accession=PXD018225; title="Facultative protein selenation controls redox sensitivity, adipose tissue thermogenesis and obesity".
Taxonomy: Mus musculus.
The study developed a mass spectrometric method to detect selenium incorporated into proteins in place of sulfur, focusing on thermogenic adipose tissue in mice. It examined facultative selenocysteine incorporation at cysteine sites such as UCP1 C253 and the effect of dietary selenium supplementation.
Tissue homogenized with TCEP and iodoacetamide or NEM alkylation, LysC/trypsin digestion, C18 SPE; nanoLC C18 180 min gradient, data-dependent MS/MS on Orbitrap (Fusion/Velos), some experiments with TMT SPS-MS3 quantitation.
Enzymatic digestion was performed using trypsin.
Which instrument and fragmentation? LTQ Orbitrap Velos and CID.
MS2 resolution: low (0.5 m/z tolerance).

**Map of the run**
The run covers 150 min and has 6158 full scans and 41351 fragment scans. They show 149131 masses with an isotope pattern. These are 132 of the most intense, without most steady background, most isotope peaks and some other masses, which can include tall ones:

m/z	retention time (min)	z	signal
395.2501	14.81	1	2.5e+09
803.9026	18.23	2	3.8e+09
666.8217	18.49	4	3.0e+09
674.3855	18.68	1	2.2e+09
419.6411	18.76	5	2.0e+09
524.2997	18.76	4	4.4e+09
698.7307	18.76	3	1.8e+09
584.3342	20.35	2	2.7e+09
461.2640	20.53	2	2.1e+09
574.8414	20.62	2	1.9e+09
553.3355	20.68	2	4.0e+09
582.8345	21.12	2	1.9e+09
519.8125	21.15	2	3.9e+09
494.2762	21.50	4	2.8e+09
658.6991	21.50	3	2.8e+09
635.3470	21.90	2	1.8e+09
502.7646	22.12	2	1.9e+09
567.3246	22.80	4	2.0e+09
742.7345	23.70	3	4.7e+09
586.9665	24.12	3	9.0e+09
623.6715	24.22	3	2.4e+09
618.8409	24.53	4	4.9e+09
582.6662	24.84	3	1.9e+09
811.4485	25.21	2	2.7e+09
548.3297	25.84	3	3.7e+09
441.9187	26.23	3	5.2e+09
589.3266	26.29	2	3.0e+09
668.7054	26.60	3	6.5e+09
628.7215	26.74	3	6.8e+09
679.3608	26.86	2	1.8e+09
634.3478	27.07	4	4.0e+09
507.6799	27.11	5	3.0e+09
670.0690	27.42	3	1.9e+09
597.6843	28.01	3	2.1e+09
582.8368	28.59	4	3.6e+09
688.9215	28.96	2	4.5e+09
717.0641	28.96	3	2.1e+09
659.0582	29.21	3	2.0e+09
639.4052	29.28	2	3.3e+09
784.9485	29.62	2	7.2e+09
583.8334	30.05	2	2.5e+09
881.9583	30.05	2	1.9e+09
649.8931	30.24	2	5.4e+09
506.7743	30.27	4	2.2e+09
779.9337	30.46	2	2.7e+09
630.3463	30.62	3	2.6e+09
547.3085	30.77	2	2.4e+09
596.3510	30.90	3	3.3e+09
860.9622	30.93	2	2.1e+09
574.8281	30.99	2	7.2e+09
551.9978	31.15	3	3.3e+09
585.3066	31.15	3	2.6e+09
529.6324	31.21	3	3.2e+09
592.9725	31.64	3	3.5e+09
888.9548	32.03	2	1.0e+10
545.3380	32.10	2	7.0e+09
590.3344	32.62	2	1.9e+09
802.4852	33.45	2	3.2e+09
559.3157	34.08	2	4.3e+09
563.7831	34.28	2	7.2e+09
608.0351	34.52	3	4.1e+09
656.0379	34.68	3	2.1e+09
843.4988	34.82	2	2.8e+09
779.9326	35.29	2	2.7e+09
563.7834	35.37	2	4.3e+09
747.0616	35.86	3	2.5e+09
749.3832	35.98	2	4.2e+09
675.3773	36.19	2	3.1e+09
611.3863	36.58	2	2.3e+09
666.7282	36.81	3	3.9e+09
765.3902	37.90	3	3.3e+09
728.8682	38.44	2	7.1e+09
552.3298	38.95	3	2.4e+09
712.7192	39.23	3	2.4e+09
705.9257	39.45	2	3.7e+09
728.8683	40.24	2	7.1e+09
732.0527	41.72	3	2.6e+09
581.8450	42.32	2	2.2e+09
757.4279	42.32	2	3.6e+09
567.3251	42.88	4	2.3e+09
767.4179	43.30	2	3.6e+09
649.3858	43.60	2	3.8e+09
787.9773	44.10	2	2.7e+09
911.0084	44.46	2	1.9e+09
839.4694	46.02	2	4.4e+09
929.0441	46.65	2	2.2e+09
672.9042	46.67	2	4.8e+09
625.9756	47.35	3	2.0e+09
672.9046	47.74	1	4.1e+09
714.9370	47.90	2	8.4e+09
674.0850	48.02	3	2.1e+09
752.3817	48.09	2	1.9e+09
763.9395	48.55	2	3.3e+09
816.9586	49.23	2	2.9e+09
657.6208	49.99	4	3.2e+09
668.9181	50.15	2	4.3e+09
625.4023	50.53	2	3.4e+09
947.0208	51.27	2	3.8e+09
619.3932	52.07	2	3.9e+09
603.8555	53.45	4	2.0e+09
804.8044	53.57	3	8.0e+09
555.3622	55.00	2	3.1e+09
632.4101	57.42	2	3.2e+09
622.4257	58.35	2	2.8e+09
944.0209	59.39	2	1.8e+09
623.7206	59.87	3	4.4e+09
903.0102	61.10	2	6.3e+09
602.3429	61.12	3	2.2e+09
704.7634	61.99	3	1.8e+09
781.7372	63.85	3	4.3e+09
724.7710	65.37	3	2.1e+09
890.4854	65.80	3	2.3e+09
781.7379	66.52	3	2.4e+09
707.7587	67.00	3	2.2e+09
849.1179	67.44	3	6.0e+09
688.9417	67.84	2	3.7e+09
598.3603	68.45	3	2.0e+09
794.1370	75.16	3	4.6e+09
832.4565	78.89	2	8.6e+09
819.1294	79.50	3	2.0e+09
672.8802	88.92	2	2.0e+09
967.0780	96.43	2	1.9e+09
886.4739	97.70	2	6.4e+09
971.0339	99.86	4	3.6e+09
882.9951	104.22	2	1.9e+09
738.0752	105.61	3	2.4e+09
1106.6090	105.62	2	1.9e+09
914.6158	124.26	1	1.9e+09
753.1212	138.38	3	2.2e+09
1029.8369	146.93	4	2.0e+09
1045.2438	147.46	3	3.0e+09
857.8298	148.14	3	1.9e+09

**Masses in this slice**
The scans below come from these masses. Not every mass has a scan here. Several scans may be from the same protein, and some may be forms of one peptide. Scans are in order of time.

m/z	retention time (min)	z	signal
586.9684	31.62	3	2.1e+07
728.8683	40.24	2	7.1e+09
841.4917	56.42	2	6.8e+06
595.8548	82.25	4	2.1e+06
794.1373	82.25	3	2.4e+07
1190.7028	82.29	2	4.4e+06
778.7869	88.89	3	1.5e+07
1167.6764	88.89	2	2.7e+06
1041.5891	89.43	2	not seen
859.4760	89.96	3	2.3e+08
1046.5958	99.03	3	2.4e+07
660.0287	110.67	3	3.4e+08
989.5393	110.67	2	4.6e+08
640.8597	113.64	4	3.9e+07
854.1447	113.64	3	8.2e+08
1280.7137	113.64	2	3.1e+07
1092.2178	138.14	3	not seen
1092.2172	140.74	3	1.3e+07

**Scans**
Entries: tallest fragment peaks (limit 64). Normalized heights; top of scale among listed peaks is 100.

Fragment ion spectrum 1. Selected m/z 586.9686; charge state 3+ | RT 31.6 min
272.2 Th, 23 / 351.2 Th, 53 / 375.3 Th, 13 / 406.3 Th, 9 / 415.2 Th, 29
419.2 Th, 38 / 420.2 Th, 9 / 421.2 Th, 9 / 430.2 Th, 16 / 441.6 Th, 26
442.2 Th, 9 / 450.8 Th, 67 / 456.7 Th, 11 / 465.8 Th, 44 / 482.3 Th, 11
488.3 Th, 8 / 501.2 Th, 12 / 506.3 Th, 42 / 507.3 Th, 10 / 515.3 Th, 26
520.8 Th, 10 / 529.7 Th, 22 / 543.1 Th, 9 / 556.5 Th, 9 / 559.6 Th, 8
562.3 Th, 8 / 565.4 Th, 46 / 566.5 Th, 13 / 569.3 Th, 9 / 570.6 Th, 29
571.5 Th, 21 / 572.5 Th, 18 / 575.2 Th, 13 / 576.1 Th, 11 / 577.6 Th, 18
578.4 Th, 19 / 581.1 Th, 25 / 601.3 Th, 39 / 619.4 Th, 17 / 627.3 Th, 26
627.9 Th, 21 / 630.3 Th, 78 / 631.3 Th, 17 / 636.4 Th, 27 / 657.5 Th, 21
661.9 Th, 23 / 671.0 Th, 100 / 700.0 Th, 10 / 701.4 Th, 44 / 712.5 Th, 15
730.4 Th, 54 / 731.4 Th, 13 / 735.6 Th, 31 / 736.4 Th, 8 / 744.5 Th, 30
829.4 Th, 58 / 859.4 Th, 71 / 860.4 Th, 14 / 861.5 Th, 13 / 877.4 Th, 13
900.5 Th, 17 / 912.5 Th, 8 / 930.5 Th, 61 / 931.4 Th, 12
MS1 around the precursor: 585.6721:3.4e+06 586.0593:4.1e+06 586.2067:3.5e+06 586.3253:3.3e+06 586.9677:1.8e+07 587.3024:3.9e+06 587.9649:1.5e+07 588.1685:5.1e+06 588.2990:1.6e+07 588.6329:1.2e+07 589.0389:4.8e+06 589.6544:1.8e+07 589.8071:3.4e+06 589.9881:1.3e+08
Sequence: (tmt)-AEAEAQAEE(-h2o)LSFPR
Confidence in the match: 0.85
Runners-up: n/a
Matched peaks:
272.2 Th, 23 "y2" / 351.2 Th, 53 "?" / 375.3 Th, 13 "?" / 406.3 Th, 9 "?" / 415.2 Th, 29 "?"
419.2 Th, 38 "y3" / 420.2 Th, 9 "y3 M+1" / 421.2 Th, 9 "?" / 430.2 Th, 16 "b2 or y7(2+)" / 441.6 Th, 26 "?"
442.2 Th, 9 "?" / 450.8 Th, 67 "b7(2+)" / 456.7 Th, 11 "?" / 465.8 Th, 44 "y8(2+)" / 482.3 Th, 11 "?"
488.3 Th, 8 "y4-H2O" / 501.2 Th, 12 "b3" / 506.3 Th, 42 "y4" / 507.3 Th, 10 "y4 M+1" / 515.3 Th, 26 "b8(2+)"
520.8 Th, 10 "?" / 529.7 Th, 22 "?" / 543.1 Th, 9 "?" / 556.5 Th, 9 "?" / 559.6 Th, 8 "?"
562.3 Th, 8 "?" / 565.4 Th, 46 "y10(2+)" / 566.5 Th, 13 "?" / 569.3 Th, 9 "?" / 570.6 Th, 29 "?"
571.5 Th, 21 "?" / 572.5 Th, 18 "?" / 575.2 Th, 13 "?" / 576.1 Th, 11 "?" / 577.6 Th, 18 "?"
578.4 Th, 19 "?" / 581.1 Th, 25 "parent-H2O(3+)" / 601.3 Th, 39 "?" / 619.4 Th, 17 "y5" / 627.3 Th, 26 "b10(2+)"
627.9 Th, 21 "?" / 630.3 Th, 78 "b4" / 631.3 Th, 17 "b4 M+1" / 636.4 Th, 27 "?" / 657.5 Th, 21 "?"
661.9 Th, 23 "b11-H2O(2+)" / 671.0 Th, 100 "b11(2+)" / 700.0 Th, 10 "?" / 701.4 Th, 44 "b5" / 712.5 Th, 15 "?"
730.4 Th, 54 "y6" / 731.4 Th, 13 "y6 M+1" / 735.6 Th, 31 "b12-H2O(2+)" / 736.4 Th, 8 "?" / 744.5 Th, 30 "b12(2+)"
829.4 Th, 58 "b6" / 859.4 Th, 71 "y7" / 860.4 Th, 14 "y7 M+1" / 861.5 Th, 13 "?" / 877.4 Th, 13 "?"
900.5 Th, 17 "b7" / 912.5 Th, 8 "?" / 930.5 Th, 61 "y8" / 931.4 Th, 12 "y8 M+1"

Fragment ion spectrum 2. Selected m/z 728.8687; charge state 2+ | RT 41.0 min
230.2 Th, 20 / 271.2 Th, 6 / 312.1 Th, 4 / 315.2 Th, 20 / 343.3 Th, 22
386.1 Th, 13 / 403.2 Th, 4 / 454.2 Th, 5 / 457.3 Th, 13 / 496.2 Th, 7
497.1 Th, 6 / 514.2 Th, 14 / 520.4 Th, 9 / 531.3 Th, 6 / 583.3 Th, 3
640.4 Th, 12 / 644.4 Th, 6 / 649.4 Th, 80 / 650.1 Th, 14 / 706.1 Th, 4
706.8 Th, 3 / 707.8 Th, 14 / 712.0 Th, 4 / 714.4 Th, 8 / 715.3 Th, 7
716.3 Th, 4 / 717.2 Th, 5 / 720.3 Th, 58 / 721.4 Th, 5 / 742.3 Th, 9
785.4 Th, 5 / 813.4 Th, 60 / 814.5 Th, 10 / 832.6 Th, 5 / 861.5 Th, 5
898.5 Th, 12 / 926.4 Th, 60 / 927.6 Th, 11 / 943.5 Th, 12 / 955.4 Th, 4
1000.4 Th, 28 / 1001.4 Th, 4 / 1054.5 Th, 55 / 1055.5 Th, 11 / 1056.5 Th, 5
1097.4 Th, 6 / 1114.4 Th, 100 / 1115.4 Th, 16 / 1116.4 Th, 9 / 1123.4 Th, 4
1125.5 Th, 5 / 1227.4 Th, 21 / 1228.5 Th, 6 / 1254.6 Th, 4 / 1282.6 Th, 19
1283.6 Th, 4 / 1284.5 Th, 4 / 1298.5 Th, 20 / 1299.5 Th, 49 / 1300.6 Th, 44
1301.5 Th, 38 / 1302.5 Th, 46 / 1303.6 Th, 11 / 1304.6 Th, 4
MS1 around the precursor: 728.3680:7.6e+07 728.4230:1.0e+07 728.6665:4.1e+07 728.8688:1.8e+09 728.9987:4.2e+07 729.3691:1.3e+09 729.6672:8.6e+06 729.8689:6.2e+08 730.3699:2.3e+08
Sequence: (tmt)-INGC(nem)AIQC(nem)R
Confidence in the match: 0.99
Runners-up: n/a
Matched peaks:
230.2 Th, 20 "?" / 271.2 Th, 6 "?" / 312.1 Th, 4 "?" / 315.2 Th, 20 "a1" / 343.3 Th, 22 "b1"
386.1 Th, 13 "y2-NH3" / 403.2 Th, 4 "y2" / 454.2 Th, 5 "?" / 457.3 Th, 13 "b2" / 496.2 Th, 7 "b3-H2O"
497.1 Th, 6 "?" / 514.2 Th, 14 "b3 or y3-NH3" / 520.4 Th, 9 "?" / 531.3 Th, 6 "y3" / 583.3 Th, 3 "?"
640.4 Th, 12 "?" / 644.4 Th, 6 "y4" / 649.4 Th, 80 "?" / 650.1 Th, 14 "?" / 706.1 Th, 4 "?"
706.8 Th, 3 "?" / 707.8 Th, 14 "?" / 712.0 Th, 4 "?" / 714.4 Th, 8 "a4" / 715.3 Th, 7 "?"
716.3 Th, 4 "?" / 717.2 Th, 5 "?" / 720.3 Th, 58 "?" / 721.4 Th, 5 "?" / 742.3 Th, 9 "b4"
785.4 Th, 5 "a5" / 813.4 Th, 60 "b5" / 814.5 Th, 10 "b5 M+1" / 832.6 Th, 5 "?" / 861.5 Th, 5 "?"
898.5 Th, 12 "?" / 926.4 Th, 60 "b6" / 927.6 Th, 11 "b6 M+1" / 943.5 Th, 12 "y6" / 955.4 Th, 4 "?"
1000.4 Th, 28 "y7" / 1001.4 Th, 4 "y7 M+1" / 1054.5 Th, 55 "b7" / 1055.5 Th, 11 "b7 M+1" / 1056.5 Th, 5 "?"
1097.4 Th, 6 "y8-NH3" / 1114.4 Th, 100 "y8" / 1115.4 Th, 16 "y8 M+1" / 1116.4 Th, 9 "?" / 1123.4 Th, 4 "?"
1125.5 Th, 5 "?" / 1227.4 Th, 21 "?" / 1228.5 Th, 6 "?" / 1254.6 Th, 4 "a8" / 1282.6 Th, 19 "b8"
1283.6 Th, 4 "b8 M+1" / 1284.5 Th, 4 "?" / 1298.5 Th, 20 "?" / 1299.5 Th, 49 "?" / 1300.6 Th, 44 "?"
1301.5 Th, 38 "?" / 1302.5 Th, 46 "?" / 1303.6 Th, 11 "?" / 1304.6 Th, 4 "?"

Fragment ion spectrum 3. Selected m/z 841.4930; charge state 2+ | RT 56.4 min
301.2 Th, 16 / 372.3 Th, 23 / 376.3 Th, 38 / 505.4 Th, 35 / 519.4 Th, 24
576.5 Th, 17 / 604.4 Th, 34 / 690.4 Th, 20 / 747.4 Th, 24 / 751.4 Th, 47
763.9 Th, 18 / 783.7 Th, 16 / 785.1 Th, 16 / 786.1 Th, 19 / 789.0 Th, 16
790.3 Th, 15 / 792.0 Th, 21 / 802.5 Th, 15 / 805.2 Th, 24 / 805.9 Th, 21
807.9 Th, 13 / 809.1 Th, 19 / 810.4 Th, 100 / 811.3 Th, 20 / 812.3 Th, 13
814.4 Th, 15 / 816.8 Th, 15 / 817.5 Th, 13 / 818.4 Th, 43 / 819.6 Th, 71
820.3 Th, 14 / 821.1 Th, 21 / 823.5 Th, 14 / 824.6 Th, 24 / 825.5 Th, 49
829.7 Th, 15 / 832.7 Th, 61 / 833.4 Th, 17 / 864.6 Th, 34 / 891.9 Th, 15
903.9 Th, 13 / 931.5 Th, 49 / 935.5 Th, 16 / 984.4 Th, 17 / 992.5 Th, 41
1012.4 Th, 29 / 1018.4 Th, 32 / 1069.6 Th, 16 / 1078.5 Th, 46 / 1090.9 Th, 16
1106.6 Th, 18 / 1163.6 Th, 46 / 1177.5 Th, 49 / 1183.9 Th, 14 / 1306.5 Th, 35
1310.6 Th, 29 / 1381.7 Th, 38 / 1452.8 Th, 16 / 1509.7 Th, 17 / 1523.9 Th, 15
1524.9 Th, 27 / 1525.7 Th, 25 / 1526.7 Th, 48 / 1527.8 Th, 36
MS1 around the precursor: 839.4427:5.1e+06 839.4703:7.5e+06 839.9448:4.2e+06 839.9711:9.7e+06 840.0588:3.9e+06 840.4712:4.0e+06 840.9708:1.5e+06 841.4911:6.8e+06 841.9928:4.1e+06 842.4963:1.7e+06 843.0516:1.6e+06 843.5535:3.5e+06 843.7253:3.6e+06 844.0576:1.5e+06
Sequence: (tmt)-AAFGNGALFVEK(tmt)
Confidence in the match: 0.99
Runners-up: n/a
Matched peaks:
301.2 Th, 16 "b1" / 372.3 Th, 23 "b2" / 376.3 Th, 38 "y1" / 505.4 Th, 35 "y2" / 519.4 Th, 24 "b3"
576.5 Th, 17 "?" / 604.4 Th, 34 "y3" / 690.4 Th, 20 "b5" / 747.4 Th, 24 "b6" / 751.4 Th, 47 "y4"
763.9 Th, 18 "?" / 783.7 Th, 16 "?" / 785.1 Th, 16 "?" / 786.1 Th, 19 "?" / 789.0 Th, 16 "?"
790.3 Th, 15 "?" / 792.0 Th, 21 "?" / 802.5 Th, 15 "?" / 805.2 Th, 24 "?" / 805.9 Th, 21 "?"
807.9 Th, 13 "?" / 809.1 Th, 19 "?" / 810.4 Th, 100 "?" / 811.3 Th, 20 "?" / 812.3 Th, 13 "?"
814.4 Th, 15 "?" / 816.8 Th, 15 "?" / 817.5 Th, 13 "?" / 818.4 Th, 43 "b7" / 819.6 Th, 71 "?"
820.3 Th, 14 "?" / 821.1 Th, 21 "?" / 823.5 Th, 14 "?" / 824.6 Th, 24 "?" / 825.5 Th, 49 "?"
829.7 Th, 15 "?" / 832.7 Th, 61 "parent-H2O(2+)" / 833.4 Th, 17 "?" / 864.6 Th, 34 "y5" / 891.9 Th, 15 "?"
903.9 Th, 13 "?" / 931.5 Th, 49 "b8" / 935.5 Th, 16 "y6" / 984.4 Th, 17 "?" / 992.5 Th, 41 "y7"
1012.4 Th, 29 "?" / 1018.4 Th, 32 "?" / 1069.6 Th, 16 "?" / 1078.5 Th, 46 "b9" / 1090.9 Th, 16 "?"
1106.6 Th, 18 "y8" / 1163.6 Th, 46 "y9" / 1177.5 Th, 49 "b10" / 1183.9 Th, 14 "?" / 1306.5 Th, 35 "b11"
1310.6 Th, 29 "y10" / 1381.7 Th, 38 "y11" / 1452.8 Th, 16 "?" / 1509.7 Th, 17 "?" / 1523.9 Th, 15 "?"
1524.9 Th, 27 "?" / 1525.7 Th, 25 "?" / 1526.7 Th, 48 "?" / 1527.8 Th, 36 "?"

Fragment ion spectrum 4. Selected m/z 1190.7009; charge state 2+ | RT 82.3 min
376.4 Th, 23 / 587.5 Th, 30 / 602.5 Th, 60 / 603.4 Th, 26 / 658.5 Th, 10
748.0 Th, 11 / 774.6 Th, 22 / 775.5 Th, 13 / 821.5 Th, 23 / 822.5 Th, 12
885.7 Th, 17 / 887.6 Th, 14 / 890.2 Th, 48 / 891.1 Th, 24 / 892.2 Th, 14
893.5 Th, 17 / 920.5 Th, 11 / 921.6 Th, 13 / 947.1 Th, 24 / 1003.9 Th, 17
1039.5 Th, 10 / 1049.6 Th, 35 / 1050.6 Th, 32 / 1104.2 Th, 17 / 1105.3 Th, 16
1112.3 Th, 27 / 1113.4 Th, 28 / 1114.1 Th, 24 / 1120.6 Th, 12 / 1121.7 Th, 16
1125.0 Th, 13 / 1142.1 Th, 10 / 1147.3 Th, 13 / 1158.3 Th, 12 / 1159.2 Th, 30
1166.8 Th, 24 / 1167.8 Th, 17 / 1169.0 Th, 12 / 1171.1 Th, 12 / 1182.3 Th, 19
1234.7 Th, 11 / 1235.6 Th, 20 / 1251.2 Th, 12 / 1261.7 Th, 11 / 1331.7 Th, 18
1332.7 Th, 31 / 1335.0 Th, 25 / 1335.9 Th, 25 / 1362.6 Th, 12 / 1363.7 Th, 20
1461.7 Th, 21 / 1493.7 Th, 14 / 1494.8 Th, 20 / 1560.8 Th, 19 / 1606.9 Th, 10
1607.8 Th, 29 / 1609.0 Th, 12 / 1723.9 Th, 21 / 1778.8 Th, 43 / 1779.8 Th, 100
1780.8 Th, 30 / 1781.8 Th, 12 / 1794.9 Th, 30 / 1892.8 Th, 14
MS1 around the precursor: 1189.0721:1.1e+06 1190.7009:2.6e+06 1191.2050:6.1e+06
Sequence: (tmt)-K(tmt)AYVEANQMLGDLIK(tmt)
Confidence in the match: 0.99
Runners-up: n/a
Matched peaks:
376.4 Th, 23 "y1" / 587.5 Th, 30 "b1" / 602.5 Th, 60 "y3" / 603.4 Th, 26 "y3 M+1" / 658.5 Th, 10 "b2"
748.0 Th, 11 "?" / 774.6 Th, 22 "y5" / 775.5 Th, 13 "y5 M+1" / 821.5 Th, 23 "b3" / 822.5 Th, 12 "b3 M+1"
885.7 Th, 17 "?" / 887.6 Th, 14 "y6" / 890.2 Th, 48 "b12(2+)" / 891.1 Th, 24 "?" / 892.2 Th, 14 "?"
893.5 Th, 17 "?" / 920.5 Th, 11 "b4" / 921.6 Th, 13 "?" / 947.1 Th, 24 "?" / 1003.9 Th, 17 "?"
1039.5 Th, 10 "?" / 1049.6 Th, 35 "b5" / 1050.6 Th, 32 "?" / 1104.2 Th, 17 "?" / 1105.3 Th, 16 "?"
1112.3 Th, 27 "?" / 1113.4 Th, 28 "?" / 1114.1 Th, 24 "?" / 1120.6 Th, 12 "b6" / 1121.7 Th, 16 "?"
1125.0 Th, 13 "?" / 1142.1 Th, 10 "?" / 1147.3 Th, 13 "?" / 1158.3 Th, 12 "?" / 1159.2 Th, 30 "?"
1166.8 Th, 24 "?" / 1167.8 Th, 17 "?" / 1169.0 Th, 12 "?" / 1171.1 Th, 12 "?" / 1182.3 Th, 19 "?"
1234.7 Th, 11 "b7" / 1235.6 Th, 20 "?" / 1251.2 Th, 12 "?" / 1261.7 Th, 11 "?" / 1331.7 Th, 18 "y10"
1332.7 Th, 31 "?" / 1335.0 Th, 25 "?" / 1335.9 Th, 25 "?" / 1362.6 Th, 12 "?" / 1363.7 Th, 20 "?"
1461.7 Th, 21 "?" / 1493.7 Th, 14 "b9" / 1494.8 Th, 20 "?" / 1560.8 Th, 19 "?" / 1606.9 Th, 10 "b10"
1607.8 Th, 29 "?" / 1609.0 Th, 12 "?" / 1723.9 Th, 21 "?" / 1778.8 Th, 43 "b12" / 1779.8 Th, 100 "?"
1780.8 Th, 30 "?" / 1781.8 Th, 12 "?" / 1794.9 Th, 30 "?" / 1892.8 Th, 14 "?"

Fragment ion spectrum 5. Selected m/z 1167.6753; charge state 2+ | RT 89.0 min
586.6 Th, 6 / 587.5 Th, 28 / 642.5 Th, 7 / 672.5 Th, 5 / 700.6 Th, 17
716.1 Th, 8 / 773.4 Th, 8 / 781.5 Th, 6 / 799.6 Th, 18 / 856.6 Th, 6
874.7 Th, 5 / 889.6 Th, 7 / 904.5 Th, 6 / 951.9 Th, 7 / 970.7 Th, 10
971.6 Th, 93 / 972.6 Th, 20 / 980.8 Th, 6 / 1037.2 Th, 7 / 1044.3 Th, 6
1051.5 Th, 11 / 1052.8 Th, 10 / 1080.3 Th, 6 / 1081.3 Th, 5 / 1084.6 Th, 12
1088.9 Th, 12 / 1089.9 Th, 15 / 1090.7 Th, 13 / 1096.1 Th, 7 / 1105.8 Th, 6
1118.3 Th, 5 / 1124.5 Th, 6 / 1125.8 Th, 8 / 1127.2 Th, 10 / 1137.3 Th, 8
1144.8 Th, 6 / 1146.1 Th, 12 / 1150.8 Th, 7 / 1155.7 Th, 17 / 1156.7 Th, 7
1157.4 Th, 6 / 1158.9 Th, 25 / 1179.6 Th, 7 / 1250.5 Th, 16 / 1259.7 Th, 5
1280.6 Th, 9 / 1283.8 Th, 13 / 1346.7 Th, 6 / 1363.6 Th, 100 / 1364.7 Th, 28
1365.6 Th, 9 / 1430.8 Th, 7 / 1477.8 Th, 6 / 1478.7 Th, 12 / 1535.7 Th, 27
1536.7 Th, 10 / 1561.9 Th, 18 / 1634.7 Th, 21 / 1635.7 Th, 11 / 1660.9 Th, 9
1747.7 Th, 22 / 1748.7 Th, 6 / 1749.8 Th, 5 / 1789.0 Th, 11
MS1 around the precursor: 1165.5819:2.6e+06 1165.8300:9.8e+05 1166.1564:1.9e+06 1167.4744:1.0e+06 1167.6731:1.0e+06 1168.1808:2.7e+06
Sequence: (tmt)-K(tmt)IVGDLAQFMVQNGLSR
Confidence in the match: 0.99
Runners-up: n/a
Matched peaks:
586.6 Th, 6 "?" / 587.5 Th, 28 "b1" / 642.5 Th, 7 "?" / 672.5 Th, 5 "a2" / 700.6 Th, 17 "b2"
716.1 Th, 8 "b9(2+)" / 773.4 Th, 8 "y7" / 781.5 Th, 6 "b3-H2O" / 799.6 Th, 18 "b3" / 856.6 Th, 6 "b4"
874.7 Th, 5 "?" / 889.6 Th, 7 "?" / 904.5 Th, 6 "y8" / 951.9 Th, 7 "?" / 970.7 Th, 10 "?"
971.6 Th, 93 "b5" / 972.6 Th, 20 "b5 M+1" / 980.8 Th, 6 "?" / 1037.2 Th, 7 "?" / 1044.3 Th, 6 "?"
1051.5 Th, 11 "y9" / 1052.8 Th, 10 "?" / 1080.3 Th, 6 "?" / 1081.3 Th, 5 "?" / 1084.6 Th, 12 "b6"
1088.9 Th, 12 "?" / 1089.9 Th, 15 "?" / 1090.7 Th, 13 "?" / 1096.1 Th, 7 "?" / 1105.8 Th, 6 "?"
1118.3 Th, 5 "?" / 1124.5 Th, 6 "?" / 1125.8 Th, 8 "?" / 1127.2 Th, 10 "?" / 1137.3 Th, 8 "?"
1144.8 Th, 6 "?" / 1146.1 Th, 12 "?" / 1150.8 Th, 7 "?" / 1155.7 Th, 17 "b7" / 1156.7 Th, 7 "b7 M+1"
1157.4 Th, 6 "?" / 1158.9 Th, 25 "parent-H2O(2+)" / 1179.6 Th, 7 "y10" / 1250.5 Th, 16 "y11" / 1259.7 Th, 5 "?"
1280.6 Th, 9 "?" / 1283.8 Th, 13 "b8" / 1346.7 Th, 6 "y12-NH3" / 1363.6 Th, 100 "y12" / 1364.7 Th, 28 "y12 M+1"
1365.6 Th, 9 "?" / 1430.8 Th, 7 "b9" / 1477.8 Th, 6 "?" / 1478.7 Th, 12 "y13" / 1535.7 Th, 27 "y14"
1536.7 Th, 10 "y14 M+1" / 1561.9 Th, 18 "b10" / 1634.7 Th, 21 "y15" / 1635.7 Th, 11 "y15 M+1" / 1660.9 Th, 9 "b11"
1747.7 Th, 22 "y16" / 1748.7 Th, 6 "y16 M+1" / 1749.8 Th, 5 "?" / 1789.0 Th, 11 "b12"

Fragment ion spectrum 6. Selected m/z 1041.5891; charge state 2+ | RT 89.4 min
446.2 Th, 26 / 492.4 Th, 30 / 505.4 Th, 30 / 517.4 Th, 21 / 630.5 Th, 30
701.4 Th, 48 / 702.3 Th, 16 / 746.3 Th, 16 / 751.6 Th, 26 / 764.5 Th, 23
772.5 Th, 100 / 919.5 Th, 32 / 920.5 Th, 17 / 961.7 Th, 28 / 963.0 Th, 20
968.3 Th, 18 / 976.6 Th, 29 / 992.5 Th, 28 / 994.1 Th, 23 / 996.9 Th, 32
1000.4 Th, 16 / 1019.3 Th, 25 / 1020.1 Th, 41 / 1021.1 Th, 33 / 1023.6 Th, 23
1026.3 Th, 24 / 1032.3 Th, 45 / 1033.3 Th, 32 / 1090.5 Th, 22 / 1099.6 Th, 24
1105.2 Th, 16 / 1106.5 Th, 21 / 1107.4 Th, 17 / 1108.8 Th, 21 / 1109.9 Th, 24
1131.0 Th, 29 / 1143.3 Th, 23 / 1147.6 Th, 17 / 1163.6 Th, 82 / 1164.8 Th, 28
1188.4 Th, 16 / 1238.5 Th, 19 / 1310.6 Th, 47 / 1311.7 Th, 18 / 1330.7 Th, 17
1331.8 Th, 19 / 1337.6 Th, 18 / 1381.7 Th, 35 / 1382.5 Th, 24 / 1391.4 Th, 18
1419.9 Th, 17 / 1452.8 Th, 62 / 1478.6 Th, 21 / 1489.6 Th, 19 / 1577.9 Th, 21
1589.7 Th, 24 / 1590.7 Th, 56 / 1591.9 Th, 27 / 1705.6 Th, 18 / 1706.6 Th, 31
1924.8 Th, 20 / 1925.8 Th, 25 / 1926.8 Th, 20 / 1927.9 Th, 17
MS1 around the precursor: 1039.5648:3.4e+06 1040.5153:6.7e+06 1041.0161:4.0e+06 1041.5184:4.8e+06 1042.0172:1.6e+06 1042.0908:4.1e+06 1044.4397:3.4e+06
Relative to scan 3, this peptide measures about 400.19 Da heavier. Recurring here: that scan's y2, y4, y7, y8, y9, y10 and y11. Moved by the same mass: that scan's b1 to 701.4 (b5 here), b2 to 772.5 (b6 here), b3 to 919.5 (b7 here), b5 to 1090.5 (b9 here), b6 to 1147.6 (b10 here).
Sequence: (tmt)-SEALAAFGNGALFVEK(tmt)
Confidence in the match: 0.99
Runners-up: n/a
Matched peaks:
446.2 Th, 26 "b2" / 492.4 Th, 30 "?" / 505.4 Th, 30 "y2" / 517.4 Th, 21 "b3" / 630.5 Th, 30 "b4"
701.4 Th, 48 "b5" / 702.3 Th, 16 "b5 M+1" / 746.3 Th, 16 "?" / 751.6 Th, 26 "y4" / 764.5 Th, 23 "?"
772.5 Th, 100 "b6" / 919.5 Th, 32 "b7" / 920.5 Th, 17 "b7 M+1" / 961.7 Th, 28 "?" / 963.0 Th, 20 "?"
968.3 Th, 18 "?" / 976.6 Th, 29 "b8" / 992.5 Th, 28 "y7" / 994.1 Th, 23 "?" / 996.9 Th, 32 "?"
1000.4 Th, 16 "?" / 1019.3 Th, 25 "?" / 1020.1 Th, 41 "?" / 1021.1 Th, 33 "?" / 1023.6 Th, 23 "?"
1026.3 Th, 24 "?" / 1032.3 Th, 45 "parent-H2O(2+)" / 1033.3 Th, 32 "?" / 1090.5 Th, 22 "b9" / 1099.6 Th, 24 "?"
1105.2 Th, 16 "?" / 1106.5 Th, 21 "y8" / 1107.4 Th, 17 "y8 M+1" / 1108.8 Th, 21 "?" / 1109.9 Th, 24 "?"
1131.0 Th, 29 "?" / 1143.3 Th, 23 "?" / 1147.6 Th, 17 "b10" / 1163.6 Th, 82 "y9" / 1164.8 Th, 28 "?"
1188.4 Th, 16 "?" / 1238.5 Th, 19 "?" / 1310.6 Th, 47 "y10" / 1311.7 Th, 18 "y10 M+1" / 1330.7 Th, 17 "?"
1331.8 Th, 19 "b12" / 1337.6 Th, 18 "?" / 1381.7 Th, 35 "y11" / 1382.5 Th, 24 "y11 M+1" / 1391.4 Th, 18 "?"
1419.9 Th, 17 "?" / 1452.8 Th, 62 "y12" / 1478.6 Th, 21 "b13" / 1489.6 Th, 19 "?" / 1577.9 Th, 21 "b14"
1589.7 Th, 24 "?" / 1590.7 Th, 56 "?" / 1591.9 Th, 27 "?" / 1705.6 Th, 18 "?" / 1706.6 Th, 31 "?"
1924.8 Th, 20 "?" / 1925.8 Th, 25 "?" / 1926.8 Th, 20 "?" / 1927.9 Th, 17 "?"

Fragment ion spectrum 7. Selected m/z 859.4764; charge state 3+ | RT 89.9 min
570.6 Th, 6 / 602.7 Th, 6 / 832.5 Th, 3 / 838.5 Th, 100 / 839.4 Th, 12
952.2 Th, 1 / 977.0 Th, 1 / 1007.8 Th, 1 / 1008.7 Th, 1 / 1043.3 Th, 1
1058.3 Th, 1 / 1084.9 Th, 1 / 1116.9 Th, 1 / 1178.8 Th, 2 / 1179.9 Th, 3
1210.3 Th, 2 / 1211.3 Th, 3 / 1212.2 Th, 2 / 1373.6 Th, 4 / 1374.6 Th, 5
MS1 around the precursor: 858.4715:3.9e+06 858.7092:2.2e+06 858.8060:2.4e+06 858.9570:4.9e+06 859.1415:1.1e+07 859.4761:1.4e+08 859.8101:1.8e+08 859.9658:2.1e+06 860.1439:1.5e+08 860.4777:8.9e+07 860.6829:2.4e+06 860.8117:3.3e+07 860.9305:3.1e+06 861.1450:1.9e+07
Sequence: (tmt)-DM(ox)AGLLK(tmt)PAAC(nem)TMLVSSLR
Confidence in the match: 0.90
Runners-up: n/a
Matched peaks:
570.6 Th, 6 "?" / 602.7 Th, 6 "b7(2+)" / 832.5 Th, 3 "?" / 838.5 Th, 100 "?" / 839.4 Th, 12 "?"
952.2 Th, 1 "?" / 977.0 Th, 1 "?" / 1007.8 Th, 1 "?" / 1008.7 Th, 1 "?" / 1043.3 Th, 1 "?"
1058.3 Th, 1 "?" / 1084.9 Th, 1 "?" / 1116.9 Th, 1 "?" / 1178.8 Th, 2 "?" / 1179.9 Th, 3 "?"
1210.3 Th, 2 "?" / 1211.3 Th, 3 "?" / 1212.2 Th, 2 "?" / 1373.6 Th, 4 "y12" / 1374.6 Th, 5 "?"

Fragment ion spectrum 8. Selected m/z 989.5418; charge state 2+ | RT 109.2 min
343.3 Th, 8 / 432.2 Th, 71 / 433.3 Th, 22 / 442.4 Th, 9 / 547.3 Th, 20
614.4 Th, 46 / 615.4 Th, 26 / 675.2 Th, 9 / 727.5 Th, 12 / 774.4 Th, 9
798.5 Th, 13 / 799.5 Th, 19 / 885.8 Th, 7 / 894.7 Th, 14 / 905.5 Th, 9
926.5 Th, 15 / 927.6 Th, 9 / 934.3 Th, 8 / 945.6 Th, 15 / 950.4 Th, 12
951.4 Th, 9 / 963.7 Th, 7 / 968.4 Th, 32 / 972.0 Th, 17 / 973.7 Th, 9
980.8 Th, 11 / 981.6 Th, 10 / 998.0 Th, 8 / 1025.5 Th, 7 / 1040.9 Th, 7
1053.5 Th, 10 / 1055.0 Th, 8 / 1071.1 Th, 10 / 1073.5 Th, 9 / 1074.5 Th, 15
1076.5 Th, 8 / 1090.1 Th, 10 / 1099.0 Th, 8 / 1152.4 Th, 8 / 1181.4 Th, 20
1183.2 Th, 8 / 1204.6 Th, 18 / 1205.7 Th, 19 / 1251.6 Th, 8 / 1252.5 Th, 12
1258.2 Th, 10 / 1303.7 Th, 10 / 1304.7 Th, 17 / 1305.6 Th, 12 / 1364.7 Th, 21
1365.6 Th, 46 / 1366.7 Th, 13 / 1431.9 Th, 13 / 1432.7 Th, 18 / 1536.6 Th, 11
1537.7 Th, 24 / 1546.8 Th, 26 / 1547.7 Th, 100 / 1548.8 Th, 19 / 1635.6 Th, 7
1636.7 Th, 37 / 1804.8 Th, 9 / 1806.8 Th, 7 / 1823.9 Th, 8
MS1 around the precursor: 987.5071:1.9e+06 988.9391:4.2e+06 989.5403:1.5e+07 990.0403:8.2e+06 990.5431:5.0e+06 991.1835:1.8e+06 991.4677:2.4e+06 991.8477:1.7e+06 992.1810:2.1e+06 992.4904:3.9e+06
Sequence: (tmt)-IVGDLAQFMVQN(deam)GLSR
Confidence in the match: 0.90
Runners-up: n/a
Matched peaks:
343.3 Th, 8 "b1" / 432.2 Th, 71 "y4" / 433.3 Th, 22 "y4 M+1" / 442.4 Th, 9 "b2" / 547.3 Th, 20 "y5"
614.4 Th, 46 "b4" / 615.4 Th, 26 "?" / 675.2 Th, 9 "y6" / 727.5 Th, 12 "b5" / 774.4 Th, 9 "y7"
798.5 Th, 13 "b6" / 799.5 Th, 19 "?" / 885.8 Th, 7 "?" / 894.7 Th, 14 "?" / 905.5 Th, 9 "y8"
926.5 Th, 15 "b7" / 927.6 Th, 9 "b7 M+1" / 934.3 Th, 8 "?" / 945.6 Th, 15 "?" / 950.4 Th, 12 "?"
951.4 Th, 9 "?" / 963.7 Th, 7 "?" / 968.4 Th, 32 "?" / 972.0 Th, 17 "?" / 973.7 Th, 9 "?"
980.8 Th, 11 "parent-H2O(2+)" / 981.6 Th, 10 "?" / 998.0 Th, 8 "?" / 1025.5 Th, 7 "?" / 1040.9 Th, 7 "?"
1053.5 Th, 10 "?" / 1055.0 Th, 8 "?" / 1071.1 Th, 10 "?" / 1073.5 Th, 9 "b8" / 1074.5 Th, 15 "?"
1076.5 Th, 8 "?" / 1090.1 Th, 10 "?" / 1099.0 Th, 8 "?" / 1152.4 Th, 8 "?" / 1181.4 Th, 20 "?"
1183.2 Th, 8 "?" / 1204.6 Th, 18 "b9" / 1205.7 Th, 19 "?" / 1251.6 Th, 8 "y11" / 1252.5 Th, 12 "?"
1258.2 Th, 10 "?" / 1303.7 Th, 10 "b10" / 1304.7 Th, 17 "?" / 1305.6 Th, 12 "?" / 1364.7 Th, 21 "y12"
1365.6 Th, 46 "?" / 1366.7 Th, 13 "?" / 1431.9 Th, 13 "b11" / 1432.7 Th, 18 "?" / 1536.6 Th, 11 "y14"
1537.7 Th, 24 "?" / 1546.8 Th, 26 "b12" / 1547.7 Th, 100 "?" / 1548.8 Th, 19 "?" / 1635.6 Th, 7 "y15"
1636.7 Th, 37 "?" / 1804.8 Th, 9 "?" / 1806.8 Th, 7 "?" / 1823.9 Th, 8 "?"

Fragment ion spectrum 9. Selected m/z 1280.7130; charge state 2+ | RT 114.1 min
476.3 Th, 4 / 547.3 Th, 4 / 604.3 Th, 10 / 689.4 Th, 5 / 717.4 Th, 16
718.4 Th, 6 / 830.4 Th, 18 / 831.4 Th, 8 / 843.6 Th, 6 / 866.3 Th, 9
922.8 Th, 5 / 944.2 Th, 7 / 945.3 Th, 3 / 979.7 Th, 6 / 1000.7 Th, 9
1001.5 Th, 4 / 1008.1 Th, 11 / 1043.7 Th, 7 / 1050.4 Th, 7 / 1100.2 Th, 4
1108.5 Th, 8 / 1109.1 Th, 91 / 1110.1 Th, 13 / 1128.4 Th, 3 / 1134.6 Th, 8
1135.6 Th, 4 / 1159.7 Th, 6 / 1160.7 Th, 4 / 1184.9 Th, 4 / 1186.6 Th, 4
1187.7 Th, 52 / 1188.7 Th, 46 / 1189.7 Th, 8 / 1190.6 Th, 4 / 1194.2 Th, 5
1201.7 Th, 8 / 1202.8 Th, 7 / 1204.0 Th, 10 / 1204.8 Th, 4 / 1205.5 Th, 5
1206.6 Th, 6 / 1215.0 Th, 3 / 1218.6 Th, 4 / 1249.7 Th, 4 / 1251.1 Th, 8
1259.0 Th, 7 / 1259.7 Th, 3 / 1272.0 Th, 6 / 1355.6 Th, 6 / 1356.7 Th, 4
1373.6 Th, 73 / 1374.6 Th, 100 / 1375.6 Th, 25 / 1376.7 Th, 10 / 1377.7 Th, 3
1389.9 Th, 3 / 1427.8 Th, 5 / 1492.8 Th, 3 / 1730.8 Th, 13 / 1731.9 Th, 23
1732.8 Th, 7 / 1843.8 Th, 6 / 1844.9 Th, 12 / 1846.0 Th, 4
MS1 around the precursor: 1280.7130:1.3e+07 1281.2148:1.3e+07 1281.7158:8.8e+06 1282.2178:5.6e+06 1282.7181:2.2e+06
Sequence: (tmt)-DMAGLLK(tmt)PAAC(nem)TMLVSSLR
Confidence in the match: 0.99
Runners-up: n/a
Matched peaks:
476.3 Th, 4 "b2" / 547.3 Th, 4 "b3" / 604.3 Th, 10 "b4" / 689.4 Th, 5 "a5" / 717.4 Th, 16 "b5"
718.4 Th, 6 "b5 M+1" / 830.4 Th, 18 "b6" / 831.4 Th, 8 "b6 M+1" / 843.6 Th, 6 "?" / 866.3 Th, 9 "y13(2+)"
922.8 Th, 5 "?" / 944.2 Th, 7 "?" / 945.3 Th, 3 "?" / 979.7 Th, 6 "?" / 1000.7 Th, 9 "b14(2+)"
1001.5 Th, 4 "?" / 1008.1 Th, 11 "y16(2+)" / 1043.7 Th, 7 "?" / 1050.4 Th, 7 "?" / 1100.2 Th, 4 "?"
1108.5 Th, 8 "?" / 1109.1 Th, 91 "y18(2+)" / 1110.1 Th, 13 "?" / 1128.4 Th, 3 "?" / 1134.6 Th, 8 "y9"
1135.6 Th, 4 "y9 M+1" / 1159.7 Th, 6 "a7" / 1160.7 Th, 4 "?" / 1184.9 Th, 4 "?" / 1186.6 Th, 4 "?"
1187.7 Th, 52 "b7" / 1188.7 Th, 46 "b7 M+1" / 1189.7 Th, 8 "?" / 1190.6 Th, 4 "?" / 1194.2 Th, 5 "?"
1201.7 Th, 8 "?" / 1202.8 Th, 7 "?" / 1204.0 Th, 10 "?" / 1204.8 Th, 4 "?" / 1205.5 Th, 5 "y10"
1206.6 Th, 6 "?" / 1215.0 Th, 3 "?" / 1218.6 Th, 4 "?" / 1249.7 Th, 4 "?" / 1251.1 Th, 8 "?"
1259.0 Th, 7 "?" / 1259.7 Th, 3 "?" / 1272.0 Th, 6 "?" / 1355.6 Th, 6 "?" / 1356.7 Th, 4 "?"
1373.6 Th, 73 "y12" / 1374.6 Th, 100 "?" / 1375.6 Th, 25 "?" / 1376.7 Th, 10 "?" / 1377.7 Th, 3 "?"
1389.9 Th, 3 "?" / 1427.8 Th, 5 "?" / 1492.8 Th, 3 "?" / 1730.8 Th, 13 "y13" / 1731.9 Th, 23 "?"
1732.8 Th, 7 "?" / 1843.8 Th, 6 "?" / 1844.9 Th, 12 "?" / 1846.0 Th, 4 "?"

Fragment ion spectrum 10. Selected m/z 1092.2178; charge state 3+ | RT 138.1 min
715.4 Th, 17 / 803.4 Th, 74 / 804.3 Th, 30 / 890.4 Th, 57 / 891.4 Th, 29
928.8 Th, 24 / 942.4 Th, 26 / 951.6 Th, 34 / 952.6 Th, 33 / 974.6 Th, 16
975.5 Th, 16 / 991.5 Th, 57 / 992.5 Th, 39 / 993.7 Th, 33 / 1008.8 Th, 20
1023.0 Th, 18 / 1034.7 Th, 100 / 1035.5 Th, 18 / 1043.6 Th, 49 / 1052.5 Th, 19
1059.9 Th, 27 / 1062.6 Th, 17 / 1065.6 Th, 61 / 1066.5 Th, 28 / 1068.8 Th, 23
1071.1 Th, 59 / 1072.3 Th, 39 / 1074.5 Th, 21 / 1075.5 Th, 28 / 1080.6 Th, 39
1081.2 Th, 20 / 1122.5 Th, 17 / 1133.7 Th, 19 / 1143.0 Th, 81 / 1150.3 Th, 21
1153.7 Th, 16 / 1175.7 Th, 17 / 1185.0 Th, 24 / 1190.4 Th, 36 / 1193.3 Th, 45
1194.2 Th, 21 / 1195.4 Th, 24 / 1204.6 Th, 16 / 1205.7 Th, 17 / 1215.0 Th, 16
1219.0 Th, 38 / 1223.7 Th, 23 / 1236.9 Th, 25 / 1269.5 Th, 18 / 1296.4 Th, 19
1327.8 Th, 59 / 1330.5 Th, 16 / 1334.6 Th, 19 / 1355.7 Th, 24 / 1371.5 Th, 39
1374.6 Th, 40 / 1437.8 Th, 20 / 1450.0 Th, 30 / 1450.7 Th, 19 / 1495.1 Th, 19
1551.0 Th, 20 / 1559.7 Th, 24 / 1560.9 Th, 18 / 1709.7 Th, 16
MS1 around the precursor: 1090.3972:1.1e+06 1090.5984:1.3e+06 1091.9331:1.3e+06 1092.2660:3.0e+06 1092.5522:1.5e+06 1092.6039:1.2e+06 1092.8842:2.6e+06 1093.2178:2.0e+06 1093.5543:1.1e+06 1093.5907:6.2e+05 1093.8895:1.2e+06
Sequence: (tmt)-GQPLC(nem)VLSAMK(bio)M(ox)ETVVTSPMEGTIR
Confidence in the match: 0.20
Runners-up: (tmt)-GQPLC(nem)VLSAM(ox)K(bio)METVVTSPMEGTIR [0.20]
Positional isomers that this scan does not fully resolve.
Matched peaks (top candidate):
715.4 Th, 17 "?" / 803.4 Th, 74 "y7" / 804.3 Th, 30 "y7 M+1" / 890.4 Th, 57 "y8" / 891.4 Th, 29 "y8 M+1"
928.8 Th, 24 "b12(2+)" / 942.4 Th, 26 "?" / 951.6 Th, 34 "?" / 952.6 Th, 33 "?" / 974.6 Th, 16 "?"
975.5 Th, 16 "?" / 991.5 Th, 57 "y9" / 992.5 Th, 39 "y9 M+1" / 993.7 Th, 33 "?" / 1008.8 Th, 20 "?"
1023.0 Th, 18 "?" / 1034.7 Th, 100 "b14-H2O(2+)" / 1035.5 Th, 18 "?" / 1043.6 Th, 49 "b14(2+)" / 1052.5 Th, 19 "?"
1059.9 Th, 27 "?" / 1062.6 Th, 17 "?" / 1065.6 Th, 61 "b7" / 1066.5 Th, 28 "b7 M+1" / 1068.8 Th, 23 "?"
1071.1 Th, 59 "?" / 1072.3 Th, 39 "?" / 1074.5 Th, 21 "?" / 1075.5 Th, 28 "?" / 1080.6 Th, 39 "?"
1081.2 Th, 20 "?" / 1122.5 Th, 17 "?" / 1133.7 Th, 19 "b16-H2O(2+)" / 1143.0 Th, 81 "b16(2+)" / 1150.3 Th, 21 "?"
1153.7 Th, 16 "?" / 1175.7 Th, 17 "?" / 1185.0 Th, 24 "?" / 1190.4 Th, 36 "?" / 1193.3 Th, 45 "b17(2+)"
1194.2 Th, 21 "?" / 1195.4 Th, 24 "?" / 1204.6 Th, 16 "?" / 1205.7 Th, 17 "b9-H2O" / 1215.0 Th, 16 "?"
1219.0 Th, 38 "?" / 1223.7 Th, 23 "b9" / 1236.9 Th, 25 "b18(2+)" / 1269.5 Th, 18 "?" / 1296.4 Th, 19 "?"
1327.8 Th, 59 "?" / 1330.5 Th, 16 "?" / 1334.6 Th, 19 "?" / 1355.7 Th, 24 "?" / 1371.5 Th, 39 "?"
1374.6 Th, 40 "?" / 1437.8 Th, 20 "?" / 1450.0 Th, 30 "?" / 1450.7 Th, 19 "?" / 1495.1 Th, 19 "y24(2+)"
1551.0 Th, 20 "b24(2+)" / 1559.7 Th, 24 "?" / 1560.9 Th, 18 "?" / 1709.7 Th, 16 "?"

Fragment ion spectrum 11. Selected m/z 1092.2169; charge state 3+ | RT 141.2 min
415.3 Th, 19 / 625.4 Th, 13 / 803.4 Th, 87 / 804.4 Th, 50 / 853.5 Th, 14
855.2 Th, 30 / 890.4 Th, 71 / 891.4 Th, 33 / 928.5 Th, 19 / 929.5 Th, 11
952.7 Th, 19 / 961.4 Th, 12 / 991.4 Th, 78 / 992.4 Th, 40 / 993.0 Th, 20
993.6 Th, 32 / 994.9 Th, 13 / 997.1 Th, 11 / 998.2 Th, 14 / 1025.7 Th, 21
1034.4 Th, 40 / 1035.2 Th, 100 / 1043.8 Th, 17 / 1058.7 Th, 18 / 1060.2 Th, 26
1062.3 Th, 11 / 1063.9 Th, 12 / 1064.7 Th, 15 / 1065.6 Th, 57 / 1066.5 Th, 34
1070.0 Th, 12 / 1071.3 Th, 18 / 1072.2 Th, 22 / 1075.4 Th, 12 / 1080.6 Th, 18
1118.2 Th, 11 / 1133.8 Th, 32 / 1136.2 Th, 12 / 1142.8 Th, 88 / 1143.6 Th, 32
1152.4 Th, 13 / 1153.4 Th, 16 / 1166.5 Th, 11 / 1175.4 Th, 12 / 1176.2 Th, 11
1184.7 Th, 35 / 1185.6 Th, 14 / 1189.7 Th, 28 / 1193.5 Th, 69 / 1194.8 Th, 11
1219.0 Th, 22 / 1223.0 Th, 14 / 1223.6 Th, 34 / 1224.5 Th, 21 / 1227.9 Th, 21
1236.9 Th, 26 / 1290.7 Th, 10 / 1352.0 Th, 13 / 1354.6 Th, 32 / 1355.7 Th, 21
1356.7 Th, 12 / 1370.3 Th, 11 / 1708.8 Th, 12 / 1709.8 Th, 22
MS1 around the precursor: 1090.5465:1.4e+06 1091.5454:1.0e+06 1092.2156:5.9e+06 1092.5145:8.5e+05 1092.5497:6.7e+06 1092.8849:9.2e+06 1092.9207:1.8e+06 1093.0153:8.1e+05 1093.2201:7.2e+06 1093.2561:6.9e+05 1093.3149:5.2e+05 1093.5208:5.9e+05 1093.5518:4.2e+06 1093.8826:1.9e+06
Sequence: (tmt)-GQPLC(nem)VLSAMK(bio)M(ox)ETVVTSPMEGTIR
Confidence in the match: 0.85
Runners-up: n/a
Matched peaks:
415.3 Th, 19 "b2" / 625.4 Th, 13 "b4" / 803.4 Th, 87 "y7" / 804.4 Th, 50 "y7 M+1" / 853.5 Th, 14 "b5"
855.2 Th, 30 "b11(2+)" / 890.4 Th, 71 "y8" / 891.4 Th, 33 "y8 M+1" / 928.5 Th, 19 "b12(2+)" / 929.5 Th, 11 "?"
952.7 Th, 19 "?" / 961.4 Th, 12 "y15(2+)" / 991.4 Th, 78 "y9" / 992.4 Th, 40 "y9 M+1" / 993.0 Th, 20 "b13(2+)"
993.6 Th, 32 "?" / 994.9 Th, 13 "?" / 997.1 Th, 11 "?" / 998.2 Th, 14 "?" / 1025.7 Th, 21 "?"
1034.4 Th, 40 "?" / 1035.2 Th, 100 "?" / 1043.8 Th, 17 "b14(2+)" / 1058.7 Th, 18 "?" / 1060.2 Th, 26 "?"
1062.3 Th, 11 "y17(2+)" / 1063.9 Th, 12 "?" / 1064.7 Th, 15 "?" / 1065.6 Th, 57 "b7" / 1066.5 Th, 34 "b7 M+1"
1070.0 Th, 12 "?" / 1071.3 Th, 18 "?" / 1072.2 Th, 22 "?" / 1075.4 Th, 12 "?" / 1080.6 Th, 18 "?"
1118.2 Th, 11 "?" / 1133.8 Th, 32 "?" / 1136.2 Th, 12 "?" / 1142.8 Th, 88 "b16(2+)" / 1143.6 Th, 32 "?"
1152.4 Th, 13 "?" / 1153.4 Th, 16 "?" / 1166.5 Th, 11 "?" / 1175.4 Th, 12 "?" / 1176.2 Th, 11 "?"
1184.7 Th, 35 "?" / 1185.6 Th, 14 "?" / 1189.7 Th, 28 "y11" / 1193.5 Th, 69 "b17(2+)" / 1194.8 Th, 11 "?"
1219.0 Th, 22 "?" / 1223.0 Th, 14 "?" / 1223.6 Th, 34 "b9" / 1224.5 Th, 21 "b9 M+1" / 1227.9 Th, 21 "?"
1236.9 Th, 26 "b18(2+)" / 1290.7 Th, 10 "y12" / 1352.0 Th, 13 "?" / 1354.6 Th, 32 "b10" / 1355.7 Th, 21 "b10 M+1"
1356.7 Th, 12 "?" / 1370.3 Th, 11 "?" / 1708.8 Th, 12 "b11" / 1709.8 Th, 22 "?"

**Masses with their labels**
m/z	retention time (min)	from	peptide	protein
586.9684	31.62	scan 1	(tmt)-AEAEAQAEE(-h2o)LSFPR	Pc
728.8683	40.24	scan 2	(tmt)-INGC(nem)AIQC(nem)R	Pc
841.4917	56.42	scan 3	(tmt)-AAFGNGALFVEK(tmt)	Pc
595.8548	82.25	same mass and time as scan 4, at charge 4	(tmt)-K(tmt)AYVEANQMLGDLIK(tmt)	Pc
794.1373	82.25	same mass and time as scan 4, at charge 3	(tmt)-K(tmt)AYVEANQMLGDLIK(tmt)	Pc
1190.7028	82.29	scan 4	(tmt)-K(tmt)AYVEANQMLGDLIK(tmt)	Pc
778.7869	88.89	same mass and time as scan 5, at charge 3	(tmt)-K(tmt)IVGDLAQFMVQNGLSR	Pc
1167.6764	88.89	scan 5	(tmt)-K(tmt)IVGDLAQFMVQNGLSR	Pc
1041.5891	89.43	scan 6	(tmt)-SEALAAFGNGALFVEK(tmt)	Pc
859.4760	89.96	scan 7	(tmt)-DM(ox)AGLLK(tmt)PAAC(nem)TMLVSSLR	Pc
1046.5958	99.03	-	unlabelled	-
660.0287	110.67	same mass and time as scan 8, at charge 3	(tmt)-IVGDLAQFMVQN(deam)GLSR	Pc
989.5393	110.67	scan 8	(tmt)-IVGDLAQFMVQN(deam)GLSR	Pc
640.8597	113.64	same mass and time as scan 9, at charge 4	(tmt)-DMAGLLK(tmt)PAAC(nem)TMLVSSLR	Pc
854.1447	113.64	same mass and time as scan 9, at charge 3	(tmt)-DMAGLLK(tmt)PAAC(nem)TMLVSSLR	Pc
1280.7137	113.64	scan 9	(tmt)-DMAGLLK(tmt)PAAC(nem)TMLVSSLR	Pc
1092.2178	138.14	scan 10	(tmt)-GQPLC(nem)VLSAMK(bio)M(ox)ETVVTSPMEGTIR (only a guess)	Pc, if the peptide is right
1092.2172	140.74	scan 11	(tmt)-GQPLC(nem)VLSAMK(bio)M(ox)ETVVTSPMEGTIR	Pc

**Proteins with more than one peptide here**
- Scans 1, 2, 3, 4, 5, 6, 7, 8, 9 and 11: 9 peptides of Pyruvate carboxylase, mitochondrial (Pc, Q05920). These scans cover residues 222-237, 369-377, 742-760, 892-906, 912-942 and 1134-1158 of its 1178 residues. Scan 10 may belong here too.